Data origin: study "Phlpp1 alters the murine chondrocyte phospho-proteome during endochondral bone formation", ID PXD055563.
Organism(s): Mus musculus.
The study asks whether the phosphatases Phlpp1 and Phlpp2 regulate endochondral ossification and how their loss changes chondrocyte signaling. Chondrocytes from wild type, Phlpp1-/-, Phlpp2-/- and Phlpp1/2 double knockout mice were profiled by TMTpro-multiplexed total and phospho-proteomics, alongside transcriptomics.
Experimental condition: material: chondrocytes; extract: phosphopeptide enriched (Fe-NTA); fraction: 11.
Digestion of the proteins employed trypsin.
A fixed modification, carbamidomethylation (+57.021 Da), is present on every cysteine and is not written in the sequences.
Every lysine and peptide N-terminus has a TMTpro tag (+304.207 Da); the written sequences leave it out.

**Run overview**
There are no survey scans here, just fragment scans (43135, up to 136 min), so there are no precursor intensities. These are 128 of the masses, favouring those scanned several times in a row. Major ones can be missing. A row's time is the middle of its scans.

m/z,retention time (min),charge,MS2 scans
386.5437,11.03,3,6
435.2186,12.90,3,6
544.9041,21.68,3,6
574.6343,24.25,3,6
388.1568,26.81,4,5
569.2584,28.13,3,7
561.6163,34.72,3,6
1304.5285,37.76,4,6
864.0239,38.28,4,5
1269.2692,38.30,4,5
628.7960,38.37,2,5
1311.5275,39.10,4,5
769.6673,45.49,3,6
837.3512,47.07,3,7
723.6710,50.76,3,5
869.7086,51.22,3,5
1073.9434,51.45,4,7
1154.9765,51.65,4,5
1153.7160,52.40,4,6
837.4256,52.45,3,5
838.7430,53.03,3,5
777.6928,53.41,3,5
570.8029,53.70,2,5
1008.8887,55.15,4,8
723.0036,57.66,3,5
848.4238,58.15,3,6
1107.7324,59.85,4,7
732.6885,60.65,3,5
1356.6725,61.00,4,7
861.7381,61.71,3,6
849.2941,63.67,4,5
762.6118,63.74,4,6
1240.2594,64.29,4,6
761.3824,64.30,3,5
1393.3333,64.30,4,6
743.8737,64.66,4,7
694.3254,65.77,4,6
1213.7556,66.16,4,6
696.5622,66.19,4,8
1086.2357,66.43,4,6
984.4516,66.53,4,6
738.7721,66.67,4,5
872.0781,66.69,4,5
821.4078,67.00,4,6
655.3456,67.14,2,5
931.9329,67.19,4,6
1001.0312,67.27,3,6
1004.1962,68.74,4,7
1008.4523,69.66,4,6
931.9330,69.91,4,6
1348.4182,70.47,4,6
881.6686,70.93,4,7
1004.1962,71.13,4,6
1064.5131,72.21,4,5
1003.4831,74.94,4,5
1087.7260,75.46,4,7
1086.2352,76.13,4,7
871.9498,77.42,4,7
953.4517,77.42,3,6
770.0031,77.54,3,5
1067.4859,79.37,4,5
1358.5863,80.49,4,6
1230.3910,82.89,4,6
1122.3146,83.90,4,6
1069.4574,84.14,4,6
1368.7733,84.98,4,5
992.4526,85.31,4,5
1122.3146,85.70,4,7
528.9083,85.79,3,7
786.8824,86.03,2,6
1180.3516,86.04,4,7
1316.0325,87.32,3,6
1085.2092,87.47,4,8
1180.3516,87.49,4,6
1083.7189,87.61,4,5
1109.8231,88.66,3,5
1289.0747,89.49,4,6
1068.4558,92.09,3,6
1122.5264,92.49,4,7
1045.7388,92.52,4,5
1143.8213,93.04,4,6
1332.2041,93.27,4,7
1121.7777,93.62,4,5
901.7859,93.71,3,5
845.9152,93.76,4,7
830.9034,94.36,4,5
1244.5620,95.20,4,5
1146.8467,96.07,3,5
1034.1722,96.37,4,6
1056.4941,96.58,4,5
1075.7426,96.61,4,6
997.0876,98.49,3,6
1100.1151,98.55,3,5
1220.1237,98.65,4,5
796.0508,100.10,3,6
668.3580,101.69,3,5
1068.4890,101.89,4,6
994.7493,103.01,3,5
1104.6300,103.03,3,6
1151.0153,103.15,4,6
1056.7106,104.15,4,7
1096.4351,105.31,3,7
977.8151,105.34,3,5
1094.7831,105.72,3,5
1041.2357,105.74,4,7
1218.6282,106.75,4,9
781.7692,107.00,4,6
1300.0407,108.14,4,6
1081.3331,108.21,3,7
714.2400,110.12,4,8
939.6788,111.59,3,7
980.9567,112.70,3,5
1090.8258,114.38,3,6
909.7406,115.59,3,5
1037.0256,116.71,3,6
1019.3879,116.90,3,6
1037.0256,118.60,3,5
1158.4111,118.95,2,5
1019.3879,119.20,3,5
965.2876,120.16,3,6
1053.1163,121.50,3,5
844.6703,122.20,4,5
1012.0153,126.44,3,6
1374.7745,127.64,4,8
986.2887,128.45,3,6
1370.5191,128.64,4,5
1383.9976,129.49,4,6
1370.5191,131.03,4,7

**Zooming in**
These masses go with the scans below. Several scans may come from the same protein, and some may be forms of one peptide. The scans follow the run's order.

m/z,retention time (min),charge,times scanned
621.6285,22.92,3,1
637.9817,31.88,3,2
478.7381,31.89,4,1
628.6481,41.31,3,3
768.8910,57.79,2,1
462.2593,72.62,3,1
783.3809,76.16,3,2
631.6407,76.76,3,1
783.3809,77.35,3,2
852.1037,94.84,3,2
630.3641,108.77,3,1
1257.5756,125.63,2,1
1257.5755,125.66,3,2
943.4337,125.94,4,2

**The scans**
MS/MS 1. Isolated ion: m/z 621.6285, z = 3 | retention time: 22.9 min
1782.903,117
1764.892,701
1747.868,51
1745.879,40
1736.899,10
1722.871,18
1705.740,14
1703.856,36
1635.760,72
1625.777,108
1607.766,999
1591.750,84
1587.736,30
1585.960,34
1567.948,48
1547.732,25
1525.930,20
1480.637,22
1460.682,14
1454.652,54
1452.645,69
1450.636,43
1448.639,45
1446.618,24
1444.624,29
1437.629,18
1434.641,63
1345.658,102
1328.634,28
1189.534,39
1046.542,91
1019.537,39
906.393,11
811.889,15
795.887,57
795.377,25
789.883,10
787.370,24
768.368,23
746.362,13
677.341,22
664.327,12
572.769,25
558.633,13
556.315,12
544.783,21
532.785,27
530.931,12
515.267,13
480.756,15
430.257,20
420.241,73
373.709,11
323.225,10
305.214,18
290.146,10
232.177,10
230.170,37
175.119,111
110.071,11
Proposed peptide: DQES[Phospho]CHKDR - fairly confident, 90%
Peak assignments: y1 = 175.119; y2 = 290.146; y4²⁺ = 430.257; y5 = 1019.537; b1 = 420.241; b3 = 677.341; b7²⁺ = 787.370; y6-H3PO4²⁺ = 544.783; y8-H3PO4 = 1345.658; b4-H3PO4 = 746.362; b5-H3PO4 = 906.393; b8-H3PO4²⁺ = 795.887; immonium H = 110.071; intact tag = 305.214

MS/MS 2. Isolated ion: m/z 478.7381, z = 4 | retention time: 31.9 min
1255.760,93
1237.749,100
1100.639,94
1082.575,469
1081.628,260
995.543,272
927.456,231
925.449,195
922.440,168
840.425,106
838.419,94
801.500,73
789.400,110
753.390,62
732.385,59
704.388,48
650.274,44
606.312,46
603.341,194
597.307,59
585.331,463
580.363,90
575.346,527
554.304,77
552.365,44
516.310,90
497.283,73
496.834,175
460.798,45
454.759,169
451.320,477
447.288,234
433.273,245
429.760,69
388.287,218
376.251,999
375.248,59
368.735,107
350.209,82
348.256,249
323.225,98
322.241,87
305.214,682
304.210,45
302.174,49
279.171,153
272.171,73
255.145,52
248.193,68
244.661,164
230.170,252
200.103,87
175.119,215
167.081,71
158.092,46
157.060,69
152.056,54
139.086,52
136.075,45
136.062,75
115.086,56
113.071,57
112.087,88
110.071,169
Proposed peptide: AAS[Phospho]SESSGDREK - leaning, 70% or AASS[Phospho]ESSGDREK - doubtful, 25%
Peak assignments, assuming the first: y1 = 451.320; y2 = 580.363; y3²⁺ = 368.735; y5²⁺ = 454.759; y6 = 995.543; y7 = 1082.575; y8²⁺ = 606.312; b1 = 376.251; b2 = 447.288; y8-H2O²⁺ = 597.307; b3-H3PO4 = 516.310; b4-H3PO4 = 603.341; b5-H3PO4 = 732.385; a1 = 348.256; immonium R-NH3 = 112.087; intact tag = 305.214

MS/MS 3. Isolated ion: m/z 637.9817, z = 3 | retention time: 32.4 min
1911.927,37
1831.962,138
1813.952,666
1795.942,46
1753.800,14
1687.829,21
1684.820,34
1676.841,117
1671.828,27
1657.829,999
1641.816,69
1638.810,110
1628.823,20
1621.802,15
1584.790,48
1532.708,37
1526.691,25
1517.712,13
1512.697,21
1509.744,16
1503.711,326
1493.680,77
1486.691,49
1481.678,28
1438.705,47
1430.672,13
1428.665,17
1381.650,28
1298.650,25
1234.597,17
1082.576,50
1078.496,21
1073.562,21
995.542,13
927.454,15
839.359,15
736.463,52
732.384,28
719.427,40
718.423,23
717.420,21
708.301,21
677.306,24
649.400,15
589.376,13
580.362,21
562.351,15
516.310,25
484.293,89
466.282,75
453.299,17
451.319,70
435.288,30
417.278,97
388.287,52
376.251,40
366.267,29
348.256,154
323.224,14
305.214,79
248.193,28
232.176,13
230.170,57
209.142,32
Proposed peptide: AAS[Phospho]SESSGDREK - fairly confident, 85%
Peak assignments: y1 = 451.319; y2 = 580.362; y3 = 736.463; y6 = 995.542; y7 = 1082.576; y9 = 1298.650; b1 = 376.251; y2-H2O = 562.351; y11-H3PO4 = 1438.705; b3-H3PO4 = 516.310; b5-H3PO4 = 732.384; b9-H3PO4 = 1078.496; b10-H3PO4 = 1234.597; a1 = 348.256; precursor = 1911.927; intact tag = 305.214

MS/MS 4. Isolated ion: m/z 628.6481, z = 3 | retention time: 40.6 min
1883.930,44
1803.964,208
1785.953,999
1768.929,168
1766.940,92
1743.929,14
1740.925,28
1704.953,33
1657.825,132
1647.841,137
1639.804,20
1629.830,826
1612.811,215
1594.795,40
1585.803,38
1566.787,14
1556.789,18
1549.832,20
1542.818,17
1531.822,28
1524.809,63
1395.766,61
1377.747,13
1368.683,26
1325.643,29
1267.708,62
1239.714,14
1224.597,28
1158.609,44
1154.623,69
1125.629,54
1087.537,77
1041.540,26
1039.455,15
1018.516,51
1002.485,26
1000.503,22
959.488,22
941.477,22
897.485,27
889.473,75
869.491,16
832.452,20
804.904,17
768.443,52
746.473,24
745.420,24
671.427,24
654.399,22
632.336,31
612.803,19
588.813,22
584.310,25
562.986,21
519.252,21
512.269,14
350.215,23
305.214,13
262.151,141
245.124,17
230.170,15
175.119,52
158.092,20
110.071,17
Proposed peptide: RTHS[Phospho]EGSLLQESR - confident, 99%
Peak assignments: y1 = 175.119; y2 = 262.151; y4 = 519.252; y5 = 632.336; y6 = 745.420; y7 = 832.452; y8 = 889.473; y9 = 1018.516; b3²⁺ = 350.215; y1-NH3 = 158.092; y2-NH3 = 245.124; y9-H2O = 1000.503; y10-H3PO4 = 1087.537; y11-H3PO4 = 1224.597; y11-H3PO4²⁺ = 612.803; y12-H3PO4 = 1325.643; b4-H3PO4 = 768.443; b5-H3PO4 = 897.485; b7-H3PO4 = 1041.540; b8-H3PO4 = 1154.623; b9-H3PO4 = 1267.708; b10-H3PO4 = 1395.766; b11-H3PO4 = 1524.809; a3 = 671.427; precursor = 1883.930; immonium H = 110.071; intact tag = 305.214

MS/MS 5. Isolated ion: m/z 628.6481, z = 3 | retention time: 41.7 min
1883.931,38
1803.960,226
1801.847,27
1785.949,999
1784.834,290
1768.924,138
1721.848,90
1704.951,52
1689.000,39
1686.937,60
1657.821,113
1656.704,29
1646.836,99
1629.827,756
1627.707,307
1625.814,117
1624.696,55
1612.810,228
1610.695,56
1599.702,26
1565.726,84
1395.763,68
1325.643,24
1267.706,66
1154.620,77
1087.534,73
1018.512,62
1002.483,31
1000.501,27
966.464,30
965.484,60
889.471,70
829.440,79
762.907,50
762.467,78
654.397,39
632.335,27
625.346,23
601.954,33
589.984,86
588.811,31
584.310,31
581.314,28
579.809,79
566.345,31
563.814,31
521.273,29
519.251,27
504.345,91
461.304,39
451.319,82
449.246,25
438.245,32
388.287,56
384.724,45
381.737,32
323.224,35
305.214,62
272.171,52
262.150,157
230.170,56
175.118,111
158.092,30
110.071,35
The same precursor as scan 4. Shared peaks include that scan's y1, y2, y4, y5, y8 and y9.
Proposed peptide: RTHS[Phospho]EGSLLQESR - fairly confident, 95%
Peak assignments: y1 = 175.118; y2 = 262.150; y4 = 519.251; y5 = 632.335; y8 = 889.471; y9 = 1018.512; y1-NH3 = 158.092; y9-H2O = 1000.501; y10-H3PO4 = 1087.534; y12-H3PO4 = 1325.643; b4-H3PO4²⁺ = 384.724; b5-H3PO4²⁺ = 449.246; b7-H3PO4²⁺ = 521.273; b8-H3PO4 = 1154.620; b9-H3PO4 = 1267.706; b10-H3PO4 = 1395.763; b11-H3PO4²⁺ = 762.907; precursor = 1883.931; immonium H = 110.071; intact tag = 305.214

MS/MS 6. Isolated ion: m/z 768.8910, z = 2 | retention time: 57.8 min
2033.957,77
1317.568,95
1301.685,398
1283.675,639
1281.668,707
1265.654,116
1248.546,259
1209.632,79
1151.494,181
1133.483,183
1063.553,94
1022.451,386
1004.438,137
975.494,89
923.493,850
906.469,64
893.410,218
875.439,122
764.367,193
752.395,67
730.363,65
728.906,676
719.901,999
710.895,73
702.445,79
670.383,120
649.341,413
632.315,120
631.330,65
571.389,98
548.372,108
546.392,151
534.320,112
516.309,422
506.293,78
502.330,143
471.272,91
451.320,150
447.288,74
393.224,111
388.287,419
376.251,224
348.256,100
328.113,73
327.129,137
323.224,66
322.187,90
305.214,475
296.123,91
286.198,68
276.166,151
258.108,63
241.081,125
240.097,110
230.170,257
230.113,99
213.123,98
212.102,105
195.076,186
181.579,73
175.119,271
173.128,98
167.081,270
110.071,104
Proposed peptide: AAS[Phospho]PGPPGLETR - confident, 99%
Peak assignments: y1 = 175.119; y2 = 276.166; y9 = 923.493; b1 = 376.251; b2 = 447.288; y7-NH3 = 752.395; y9-NH3 = 906.469; y11-H3PO4 = 1063.553; b3-H3PO4 = 516.309; b5-H3PO4 = 670.383; a1 = 348.256; precursor-H3PO4²⁺ = 719.901; intact tag = 305.214

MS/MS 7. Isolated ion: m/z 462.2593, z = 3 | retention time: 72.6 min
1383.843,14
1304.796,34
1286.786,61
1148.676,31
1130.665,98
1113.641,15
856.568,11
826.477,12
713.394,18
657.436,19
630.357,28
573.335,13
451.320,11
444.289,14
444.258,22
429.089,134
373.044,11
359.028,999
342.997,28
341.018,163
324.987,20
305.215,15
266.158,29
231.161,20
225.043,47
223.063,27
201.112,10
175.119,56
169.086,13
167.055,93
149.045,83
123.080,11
Proposed peptide: RLT[Phospho]GGLLDR - fairly confident, 90%
Peak assignments: y1 = 175.119; y5 = 573.335; y6 = 630.357; b1²⁺ = 231.161; y7-H3PO4 = 713.394; y8-H3PO4 = 826.477; b3-H3PO4 = 657.436; intact tag = 305.215

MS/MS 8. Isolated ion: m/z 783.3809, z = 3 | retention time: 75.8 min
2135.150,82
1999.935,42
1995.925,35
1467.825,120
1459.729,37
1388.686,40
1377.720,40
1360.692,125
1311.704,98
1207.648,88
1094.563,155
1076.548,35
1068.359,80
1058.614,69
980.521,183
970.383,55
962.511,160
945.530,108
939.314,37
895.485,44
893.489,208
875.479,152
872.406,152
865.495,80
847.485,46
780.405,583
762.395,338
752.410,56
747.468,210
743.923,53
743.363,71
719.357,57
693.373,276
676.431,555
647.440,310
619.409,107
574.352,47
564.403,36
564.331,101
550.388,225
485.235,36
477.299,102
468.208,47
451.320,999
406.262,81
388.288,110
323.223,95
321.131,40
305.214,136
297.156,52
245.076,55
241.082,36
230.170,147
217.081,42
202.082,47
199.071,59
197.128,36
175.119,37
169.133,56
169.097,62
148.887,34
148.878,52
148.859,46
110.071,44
Proposed peptide: TASESISNLS[Phospho]EAGS[Phospho]VK - confident, 99%
Peak assignments: y1 = 451.320; y2 = 550.388; b1 = 406.262; b2 = 477.299; b3 = 564.331; b4 = 693.373; b5 = 780.405; b6 = 893.489; b7 = 980.521; b8 = 1094.563; b9 = 1207.648; y3-H3PO4 = 619.409; y4-H3PO4 = 676.431; y5-H3PO4 = 747.468; b5-H2O = 762.395; b6-H2O = 875.479; b7-H2O = 962.511; b8-H2O = 1076.548; a5 = 752.410; a6 = 865.495; int SE-H2O = 199.071; int SN = 202.082; int SE = 217.081; intact tag = 305.214

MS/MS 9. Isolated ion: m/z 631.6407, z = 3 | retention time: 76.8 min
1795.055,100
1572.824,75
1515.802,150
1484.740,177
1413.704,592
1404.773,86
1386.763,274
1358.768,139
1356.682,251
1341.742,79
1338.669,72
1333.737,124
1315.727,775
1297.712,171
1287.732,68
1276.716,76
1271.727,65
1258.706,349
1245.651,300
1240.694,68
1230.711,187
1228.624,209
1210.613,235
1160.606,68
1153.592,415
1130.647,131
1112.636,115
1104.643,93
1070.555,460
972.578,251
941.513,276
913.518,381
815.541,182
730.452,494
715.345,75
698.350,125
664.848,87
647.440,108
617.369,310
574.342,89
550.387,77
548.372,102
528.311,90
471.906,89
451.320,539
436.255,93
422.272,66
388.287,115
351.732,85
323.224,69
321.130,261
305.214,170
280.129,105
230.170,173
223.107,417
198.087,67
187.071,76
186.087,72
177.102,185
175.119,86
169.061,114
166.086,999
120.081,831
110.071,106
Proposed peptide: RSS[Phospho]LIETGQGAEGGF - tentative, 60% or RS[Phospho]SLIETGQGAEGGF - tentative, 40%
Peak assignments, assuming the first: y1 = 166.086; y2 = 223.107; y3 = 280.129; b3 = 715.345; b5 = 941.513; b6 = 1070.555; b8 = 1228.624; b9 = 1356.682; b10 = 1413.704; b11 = 1484.740; b3-H3PO4 = 617.369; b4-H3PO4 = 730.452; b5-H3PO4²⁺ = 422.272; b6-H3PO4 = 972.578; b7-H2O = 1153.592; b8-H3PO4 = 1130.647; b8-H2O = 1210.613; b9-H3PO4 = 1258.706; b9-H2O = 1338.669; b10-H3PO4 = 1315.727; b10-H2O²⁺ = 698.350; b11-H3PO4 = 1386.763; b12-H3PO4 = 1515.802; b13-H3PO4 = 1572.824; a5 = 913.518; int EG-H2O = 169.061; int GQ = 186.087; int EG = 187.071; immonium F = 120.081; intact tag = 305.214

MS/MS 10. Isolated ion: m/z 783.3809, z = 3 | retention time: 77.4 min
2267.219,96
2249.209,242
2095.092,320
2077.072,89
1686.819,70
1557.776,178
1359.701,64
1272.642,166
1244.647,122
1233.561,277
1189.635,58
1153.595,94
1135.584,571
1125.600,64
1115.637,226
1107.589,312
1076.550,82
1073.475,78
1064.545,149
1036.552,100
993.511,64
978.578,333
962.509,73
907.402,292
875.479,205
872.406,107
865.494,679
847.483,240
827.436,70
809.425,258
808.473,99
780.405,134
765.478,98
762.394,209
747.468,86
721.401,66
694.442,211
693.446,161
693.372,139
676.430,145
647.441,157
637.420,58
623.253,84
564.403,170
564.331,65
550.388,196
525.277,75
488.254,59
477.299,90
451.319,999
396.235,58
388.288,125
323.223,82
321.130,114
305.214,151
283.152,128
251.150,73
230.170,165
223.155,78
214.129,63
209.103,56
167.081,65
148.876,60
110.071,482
Same precursor as scan 8, but 2 min later. A modification may sit on another residue here, which would move the fragments between the two sites. The peaks in common include scan 8's b2, b3, b4, b5, y1 and y2.
Proposed peptide: TASESIS[Phospho]NLS[Phospho]EAGSVK - fairly confident, 95%
Peak assignments: y1 = 451.319; y2 = 550.388; y3 = 637.420; y4 = 694.442; y5 = 765.478; b2 = 477.299; b3 = 564.331; b4 = 693.372; b5 = 780.405; y4-H2O = 676.430; y5-H2O = 747.468; y12-H3PO4 = 1557.776; y13-H3PO4 = 1686.819; b5-H2O = 762.394; b6-H2O = 875.479; b7-H3PO4 = 962.509; b8-H3PO4 = 1076.550; b9-H3PO4 = 1189.635; intact tag = 305.214

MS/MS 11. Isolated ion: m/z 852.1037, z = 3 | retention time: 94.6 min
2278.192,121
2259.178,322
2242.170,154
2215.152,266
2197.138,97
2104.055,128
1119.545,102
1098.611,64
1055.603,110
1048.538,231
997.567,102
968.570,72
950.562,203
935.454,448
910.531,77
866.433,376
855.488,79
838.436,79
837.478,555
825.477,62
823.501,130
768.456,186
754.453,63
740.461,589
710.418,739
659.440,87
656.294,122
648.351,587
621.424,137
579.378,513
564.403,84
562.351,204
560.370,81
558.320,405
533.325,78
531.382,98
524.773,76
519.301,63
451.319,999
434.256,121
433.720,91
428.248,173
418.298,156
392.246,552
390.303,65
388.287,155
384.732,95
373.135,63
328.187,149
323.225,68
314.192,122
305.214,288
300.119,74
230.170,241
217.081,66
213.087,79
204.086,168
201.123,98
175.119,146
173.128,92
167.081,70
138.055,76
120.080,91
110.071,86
Proposed peptide: SPS[Phospho]PISISSSETSSIMQK - confident, 99%
Peak assignments: y1 = 451.319; y2 = 579.378; y3 = 710.418; y4 = 823.501; y5 = 910.531; y6 = 997.567; y7 = 1098.611; b1 = 392.246; b3 = 656.294; b5 = 866.433; y2-NH3 = 562.351; b3-H3PO4 = 558.320; b5-H3PO4 = 768.456; b6-H3PO4 = 855.488; b6-H2O = 935.454; b7-H3PO4 = 968.570; b7-H2O = 1048.538; b8-H3PO4 = 1055.603; a5 = 838.436; int IS-CO = 173.128; int IS = 201.123; int SE = 217.081; intact tag = 305.214

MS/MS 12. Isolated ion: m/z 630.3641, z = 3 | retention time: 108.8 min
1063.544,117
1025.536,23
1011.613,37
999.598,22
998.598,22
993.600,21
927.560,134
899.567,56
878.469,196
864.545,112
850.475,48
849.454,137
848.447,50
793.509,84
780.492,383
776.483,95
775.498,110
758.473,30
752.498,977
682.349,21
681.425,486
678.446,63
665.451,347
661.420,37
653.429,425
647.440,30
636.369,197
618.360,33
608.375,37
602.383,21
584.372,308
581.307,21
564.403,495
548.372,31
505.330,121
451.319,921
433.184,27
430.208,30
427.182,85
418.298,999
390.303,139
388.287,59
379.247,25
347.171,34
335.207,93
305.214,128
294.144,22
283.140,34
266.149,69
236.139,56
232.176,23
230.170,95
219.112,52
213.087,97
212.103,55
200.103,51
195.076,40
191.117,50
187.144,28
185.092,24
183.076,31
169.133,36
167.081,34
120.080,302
Proposed peptide: LPS[Phospho]PVFAQTLK - confident, 99%
Peak assignments: y1 = 451.319; y2 = 564.403; y3 = 665.451; y4 = 793.509; y5 = 864.545; y6 = 1011.613; b1 = 418.298; b3 = 682.349; b5 = 878.469; b6 = 1025.536; y3-H2O = 647.440; y4-H2O = 775.498; y4-NH3 = 776.483; y6-H2O = 993.600; b3-H3PO4 = 584.372; b4-H3PO4 = 681.425; b5-H3PO4 = 780.492; b6-H3PO4 = 927.560; b7-H3PO4 = 998.598; a1 = 390.303; a5 = 850.475; int FA-CO = 191.117; int AQ = 200.103; int FA = 219.112; int FAQ = 347.171; immonium F = 120.080; intact tag = 305.214; b7-H3PO4 13C = 999.598

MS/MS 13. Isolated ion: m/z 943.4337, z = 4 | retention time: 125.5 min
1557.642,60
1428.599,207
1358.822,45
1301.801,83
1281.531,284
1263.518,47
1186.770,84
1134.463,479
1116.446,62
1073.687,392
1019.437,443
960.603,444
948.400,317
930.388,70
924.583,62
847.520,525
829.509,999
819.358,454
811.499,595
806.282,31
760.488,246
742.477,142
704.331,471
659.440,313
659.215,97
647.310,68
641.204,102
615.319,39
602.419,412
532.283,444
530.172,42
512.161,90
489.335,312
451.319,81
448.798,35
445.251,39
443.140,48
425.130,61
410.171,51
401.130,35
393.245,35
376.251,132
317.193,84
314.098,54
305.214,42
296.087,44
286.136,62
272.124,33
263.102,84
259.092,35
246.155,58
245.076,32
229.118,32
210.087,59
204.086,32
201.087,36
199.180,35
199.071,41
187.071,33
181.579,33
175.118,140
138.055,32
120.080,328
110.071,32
Proposed peptide: ALLGTSLLLDGVESES[Phospho]DEEFFDAEDGDSQAAR - tentative, 50% or ALLGTSLLLDGVES[Phospho]ESDEEFFDAEDGDSQAAR - tentative, 50%
Peak assignments, assuming the first: y1 = 175.118; y2 = 246.155; y3 = 317.193; y4 = 445.251; y5 = 532.283; y6 = 647.310; y7 = 704.331; y8 = 819.358; y9 = 948.400; y10 = 1019.437; y11 = 1134.463; y12 = 1281.531; y13 = 1428.599; y14 = 1557.642; b1 = 376.251; b2 = 489.335; b3 = 602.419; b4 = 659.440; b5 = 760.488; b6 = 847.520; b7 = 960.603; b8 = 1073.687; b9 = 1186.770; b10 = 1301.801; b11 = 1358.822; y9-H2O = 930.388; y11-H2O = 1116.446; y12-H2O = 1263.518; b5-H2O = 742.477; b6-H2O = 829.509; int DA = 187.071; int AE = 201.087; int LD = 229.118; int DE = 245.076; int EE = 259.092; int FD = 263.102; int DGV = 272.124; int FFD = 410.171; immonium F = 120.080; intact tag = 305.214

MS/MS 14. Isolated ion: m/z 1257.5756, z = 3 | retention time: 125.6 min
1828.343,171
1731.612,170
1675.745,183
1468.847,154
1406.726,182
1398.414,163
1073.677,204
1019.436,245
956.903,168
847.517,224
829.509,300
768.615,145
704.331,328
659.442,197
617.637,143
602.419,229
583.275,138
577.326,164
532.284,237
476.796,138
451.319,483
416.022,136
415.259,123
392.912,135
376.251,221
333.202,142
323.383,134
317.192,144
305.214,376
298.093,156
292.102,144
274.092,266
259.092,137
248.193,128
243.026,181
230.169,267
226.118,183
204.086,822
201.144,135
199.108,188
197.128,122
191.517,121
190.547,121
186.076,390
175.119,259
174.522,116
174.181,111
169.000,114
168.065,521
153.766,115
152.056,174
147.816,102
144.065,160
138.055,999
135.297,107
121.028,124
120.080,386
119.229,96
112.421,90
Proposed peptide: ALLGTSLLLDGVES[Phospho]ESDEEFFDAEDGDSQAAR - tentative, 40% or ALLGTSLLLDGVESES[Phospho]DEEFFDAEDGDSQAAR - doubtful, 35% or ALLGTS[Phospho]LLLDGVESESDEEFFDAEDGDSQAAR - doubtful, 10% or ALLGT[Phospho]SLLLDGVESESDEEFFDAEDGDSQAAR - doubtful, 5%
Peak assignments, assuming the first: y1 = 175.119; y3 = 317.192; y5 = 532.284; y7 = 704.331; y10 = 1019.436; b1 = 376.251; b3 = 602.419; b4 = 659.442; b6 = 847.517; b8 = 1073.677; b6-H2O = 829.509; immonium F = 120.080; intact tag = 305.214

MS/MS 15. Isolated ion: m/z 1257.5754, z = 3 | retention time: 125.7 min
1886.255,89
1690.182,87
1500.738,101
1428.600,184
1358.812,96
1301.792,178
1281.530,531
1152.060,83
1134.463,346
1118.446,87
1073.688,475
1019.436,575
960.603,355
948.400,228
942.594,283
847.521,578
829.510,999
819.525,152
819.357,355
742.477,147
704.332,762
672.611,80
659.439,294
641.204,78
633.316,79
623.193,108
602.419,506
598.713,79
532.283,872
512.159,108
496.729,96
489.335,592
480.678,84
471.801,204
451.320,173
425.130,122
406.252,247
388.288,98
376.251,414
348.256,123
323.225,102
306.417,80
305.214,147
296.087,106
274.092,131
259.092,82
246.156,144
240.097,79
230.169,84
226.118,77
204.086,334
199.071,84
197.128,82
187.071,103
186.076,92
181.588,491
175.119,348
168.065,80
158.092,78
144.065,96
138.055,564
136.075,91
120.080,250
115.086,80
Proposed peptide: ALLGTSLLLDGVES[Phospho]ESDEEFFDAEDGDSQAAR - tentative, 50% or ALLGTSLLLDGVESES[Phospho]DEEFFDAEDGDSQAAR - tentative, 45%
Peak assignments, assuming the first: y1 = 175.119; y2 = 246.156; y5 = 532.283; y7 = 704.332; y8 = 819.357; y9 = 948.400; y10 = 1019.436; y11 = 1134.463; y12 = 1281.530; y13 = 1428.600; b1 = 376.251; b2 = 489.335; b3 = 602.419; b4 = 659.439; b6 = 847.521; b7 = 960.603; b8 = 1073.688; b10 = 1301.792; b11 = 1358.812; y1-NH3 = 158.092; b5-H2O = 742.477; b6-H2O = 829.510; b7-H2O = 942.594; a1 = 348.256; a6 = 819.525; int DA = 187.071; int EE = 259.092; immonium F = 120.080; intact tag = 305.214

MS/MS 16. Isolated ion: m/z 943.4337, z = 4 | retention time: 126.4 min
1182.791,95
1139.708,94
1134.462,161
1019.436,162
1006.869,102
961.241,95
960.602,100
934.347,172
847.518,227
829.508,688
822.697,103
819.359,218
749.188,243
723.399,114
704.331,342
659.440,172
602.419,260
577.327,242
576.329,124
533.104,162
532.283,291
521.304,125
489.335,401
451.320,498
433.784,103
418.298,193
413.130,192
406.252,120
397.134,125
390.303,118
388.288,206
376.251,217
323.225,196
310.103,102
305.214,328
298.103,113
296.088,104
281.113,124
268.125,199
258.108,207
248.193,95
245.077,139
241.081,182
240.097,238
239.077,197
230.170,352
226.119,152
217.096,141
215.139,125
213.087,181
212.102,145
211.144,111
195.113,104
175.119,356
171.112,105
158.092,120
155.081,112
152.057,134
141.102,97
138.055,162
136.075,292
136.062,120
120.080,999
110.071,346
Proposed peptide: ALLGTSLLLDGVES[Phospho]ESDEEFFDAEDGDSQAAR - tentative, 45% or ALLGTSLLLDGVESES[Phospho]DEEFFDAEDGDSQAAR - tentative, 40%
Peak assignments, assuming the first: y1 = 175.119; y5 = 532.283; y7 = 704.331; y8 = 819.359; y10 = 1019.436; y11 = 1134.462; b1 = 376.251; b2 = 489.335; b3 = 602.419; b4 = 659.440; b6 = 847.518; b7 = 960.602; y1-NH3 = 158.092; b6-H2O = 829.508; immonium F = 120.080; intact tag = 305.214

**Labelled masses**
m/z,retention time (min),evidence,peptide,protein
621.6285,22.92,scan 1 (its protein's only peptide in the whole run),DQES[Phospho]CHKDR,Nsrp1 (rests on one peptide)
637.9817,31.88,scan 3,AAS[Phospho]SESSGDREK,Sf3b2
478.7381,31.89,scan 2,AAS[Phospho]SESSGDREK (site uncertain),Sf3b2
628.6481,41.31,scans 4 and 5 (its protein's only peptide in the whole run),RTHS[Phospho]EGSLLQESR,Rgs3 (rests on one peptide)
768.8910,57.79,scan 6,AAS[Phospho]PGPPGLETR,Cep350
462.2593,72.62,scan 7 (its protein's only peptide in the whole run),RLT[Phospho]GGLLDR,Ank3 (rests on one peptide)
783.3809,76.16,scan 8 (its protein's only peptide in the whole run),TASESISNLS[Phospho]EAGS[Phospho]VK,Clip1 (rests on one peptide)
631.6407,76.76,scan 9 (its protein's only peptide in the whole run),RSS[Phospho]LIETGQGAEGGF (site uncertain),Rgs3 (rests on one peptide)
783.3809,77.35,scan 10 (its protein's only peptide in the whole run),TASESIS[Phospho]NLS[Phospho]EAGSVK,Clip1 (rests on one peptide)
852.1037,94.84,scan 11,SPS[Phospho]PISISSSETSSIMQK,Cep350
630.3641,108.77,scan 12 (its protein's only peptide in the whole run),LPS[Phospho]PVFAQTLK,Mphosph8 (rests on one peptide)
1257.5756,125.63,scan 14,ALLGTSLLLDGVES[Phospho]ESDEEFFDAEDGDSQAAR (site uncertain),Vps13c
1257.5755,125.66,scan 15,ALLGTSLLLDGVES[Phospho]ESDEEFFDAEDGDSQAAR (site uncertain),Vps13c
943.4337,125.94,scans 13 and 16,ALLGTSLLLDGVESES[Phospho]DEEFFDAEDGDSQAAR (site uncertain),Vps13c

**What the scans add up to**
- Scans 4, 5 and 9: 2 peptides of Regulator of G-protein signaling 3 (Rgs3, Q9DC04). These scans cover residues 684-698 and 709-721 of its 966 residues.
- Scans 6 and 11: 2 peptides of Centrosome-associated protein 350 (Cep350, E9Q309). These scans cover residues 1810-1839 of its 3095 residues.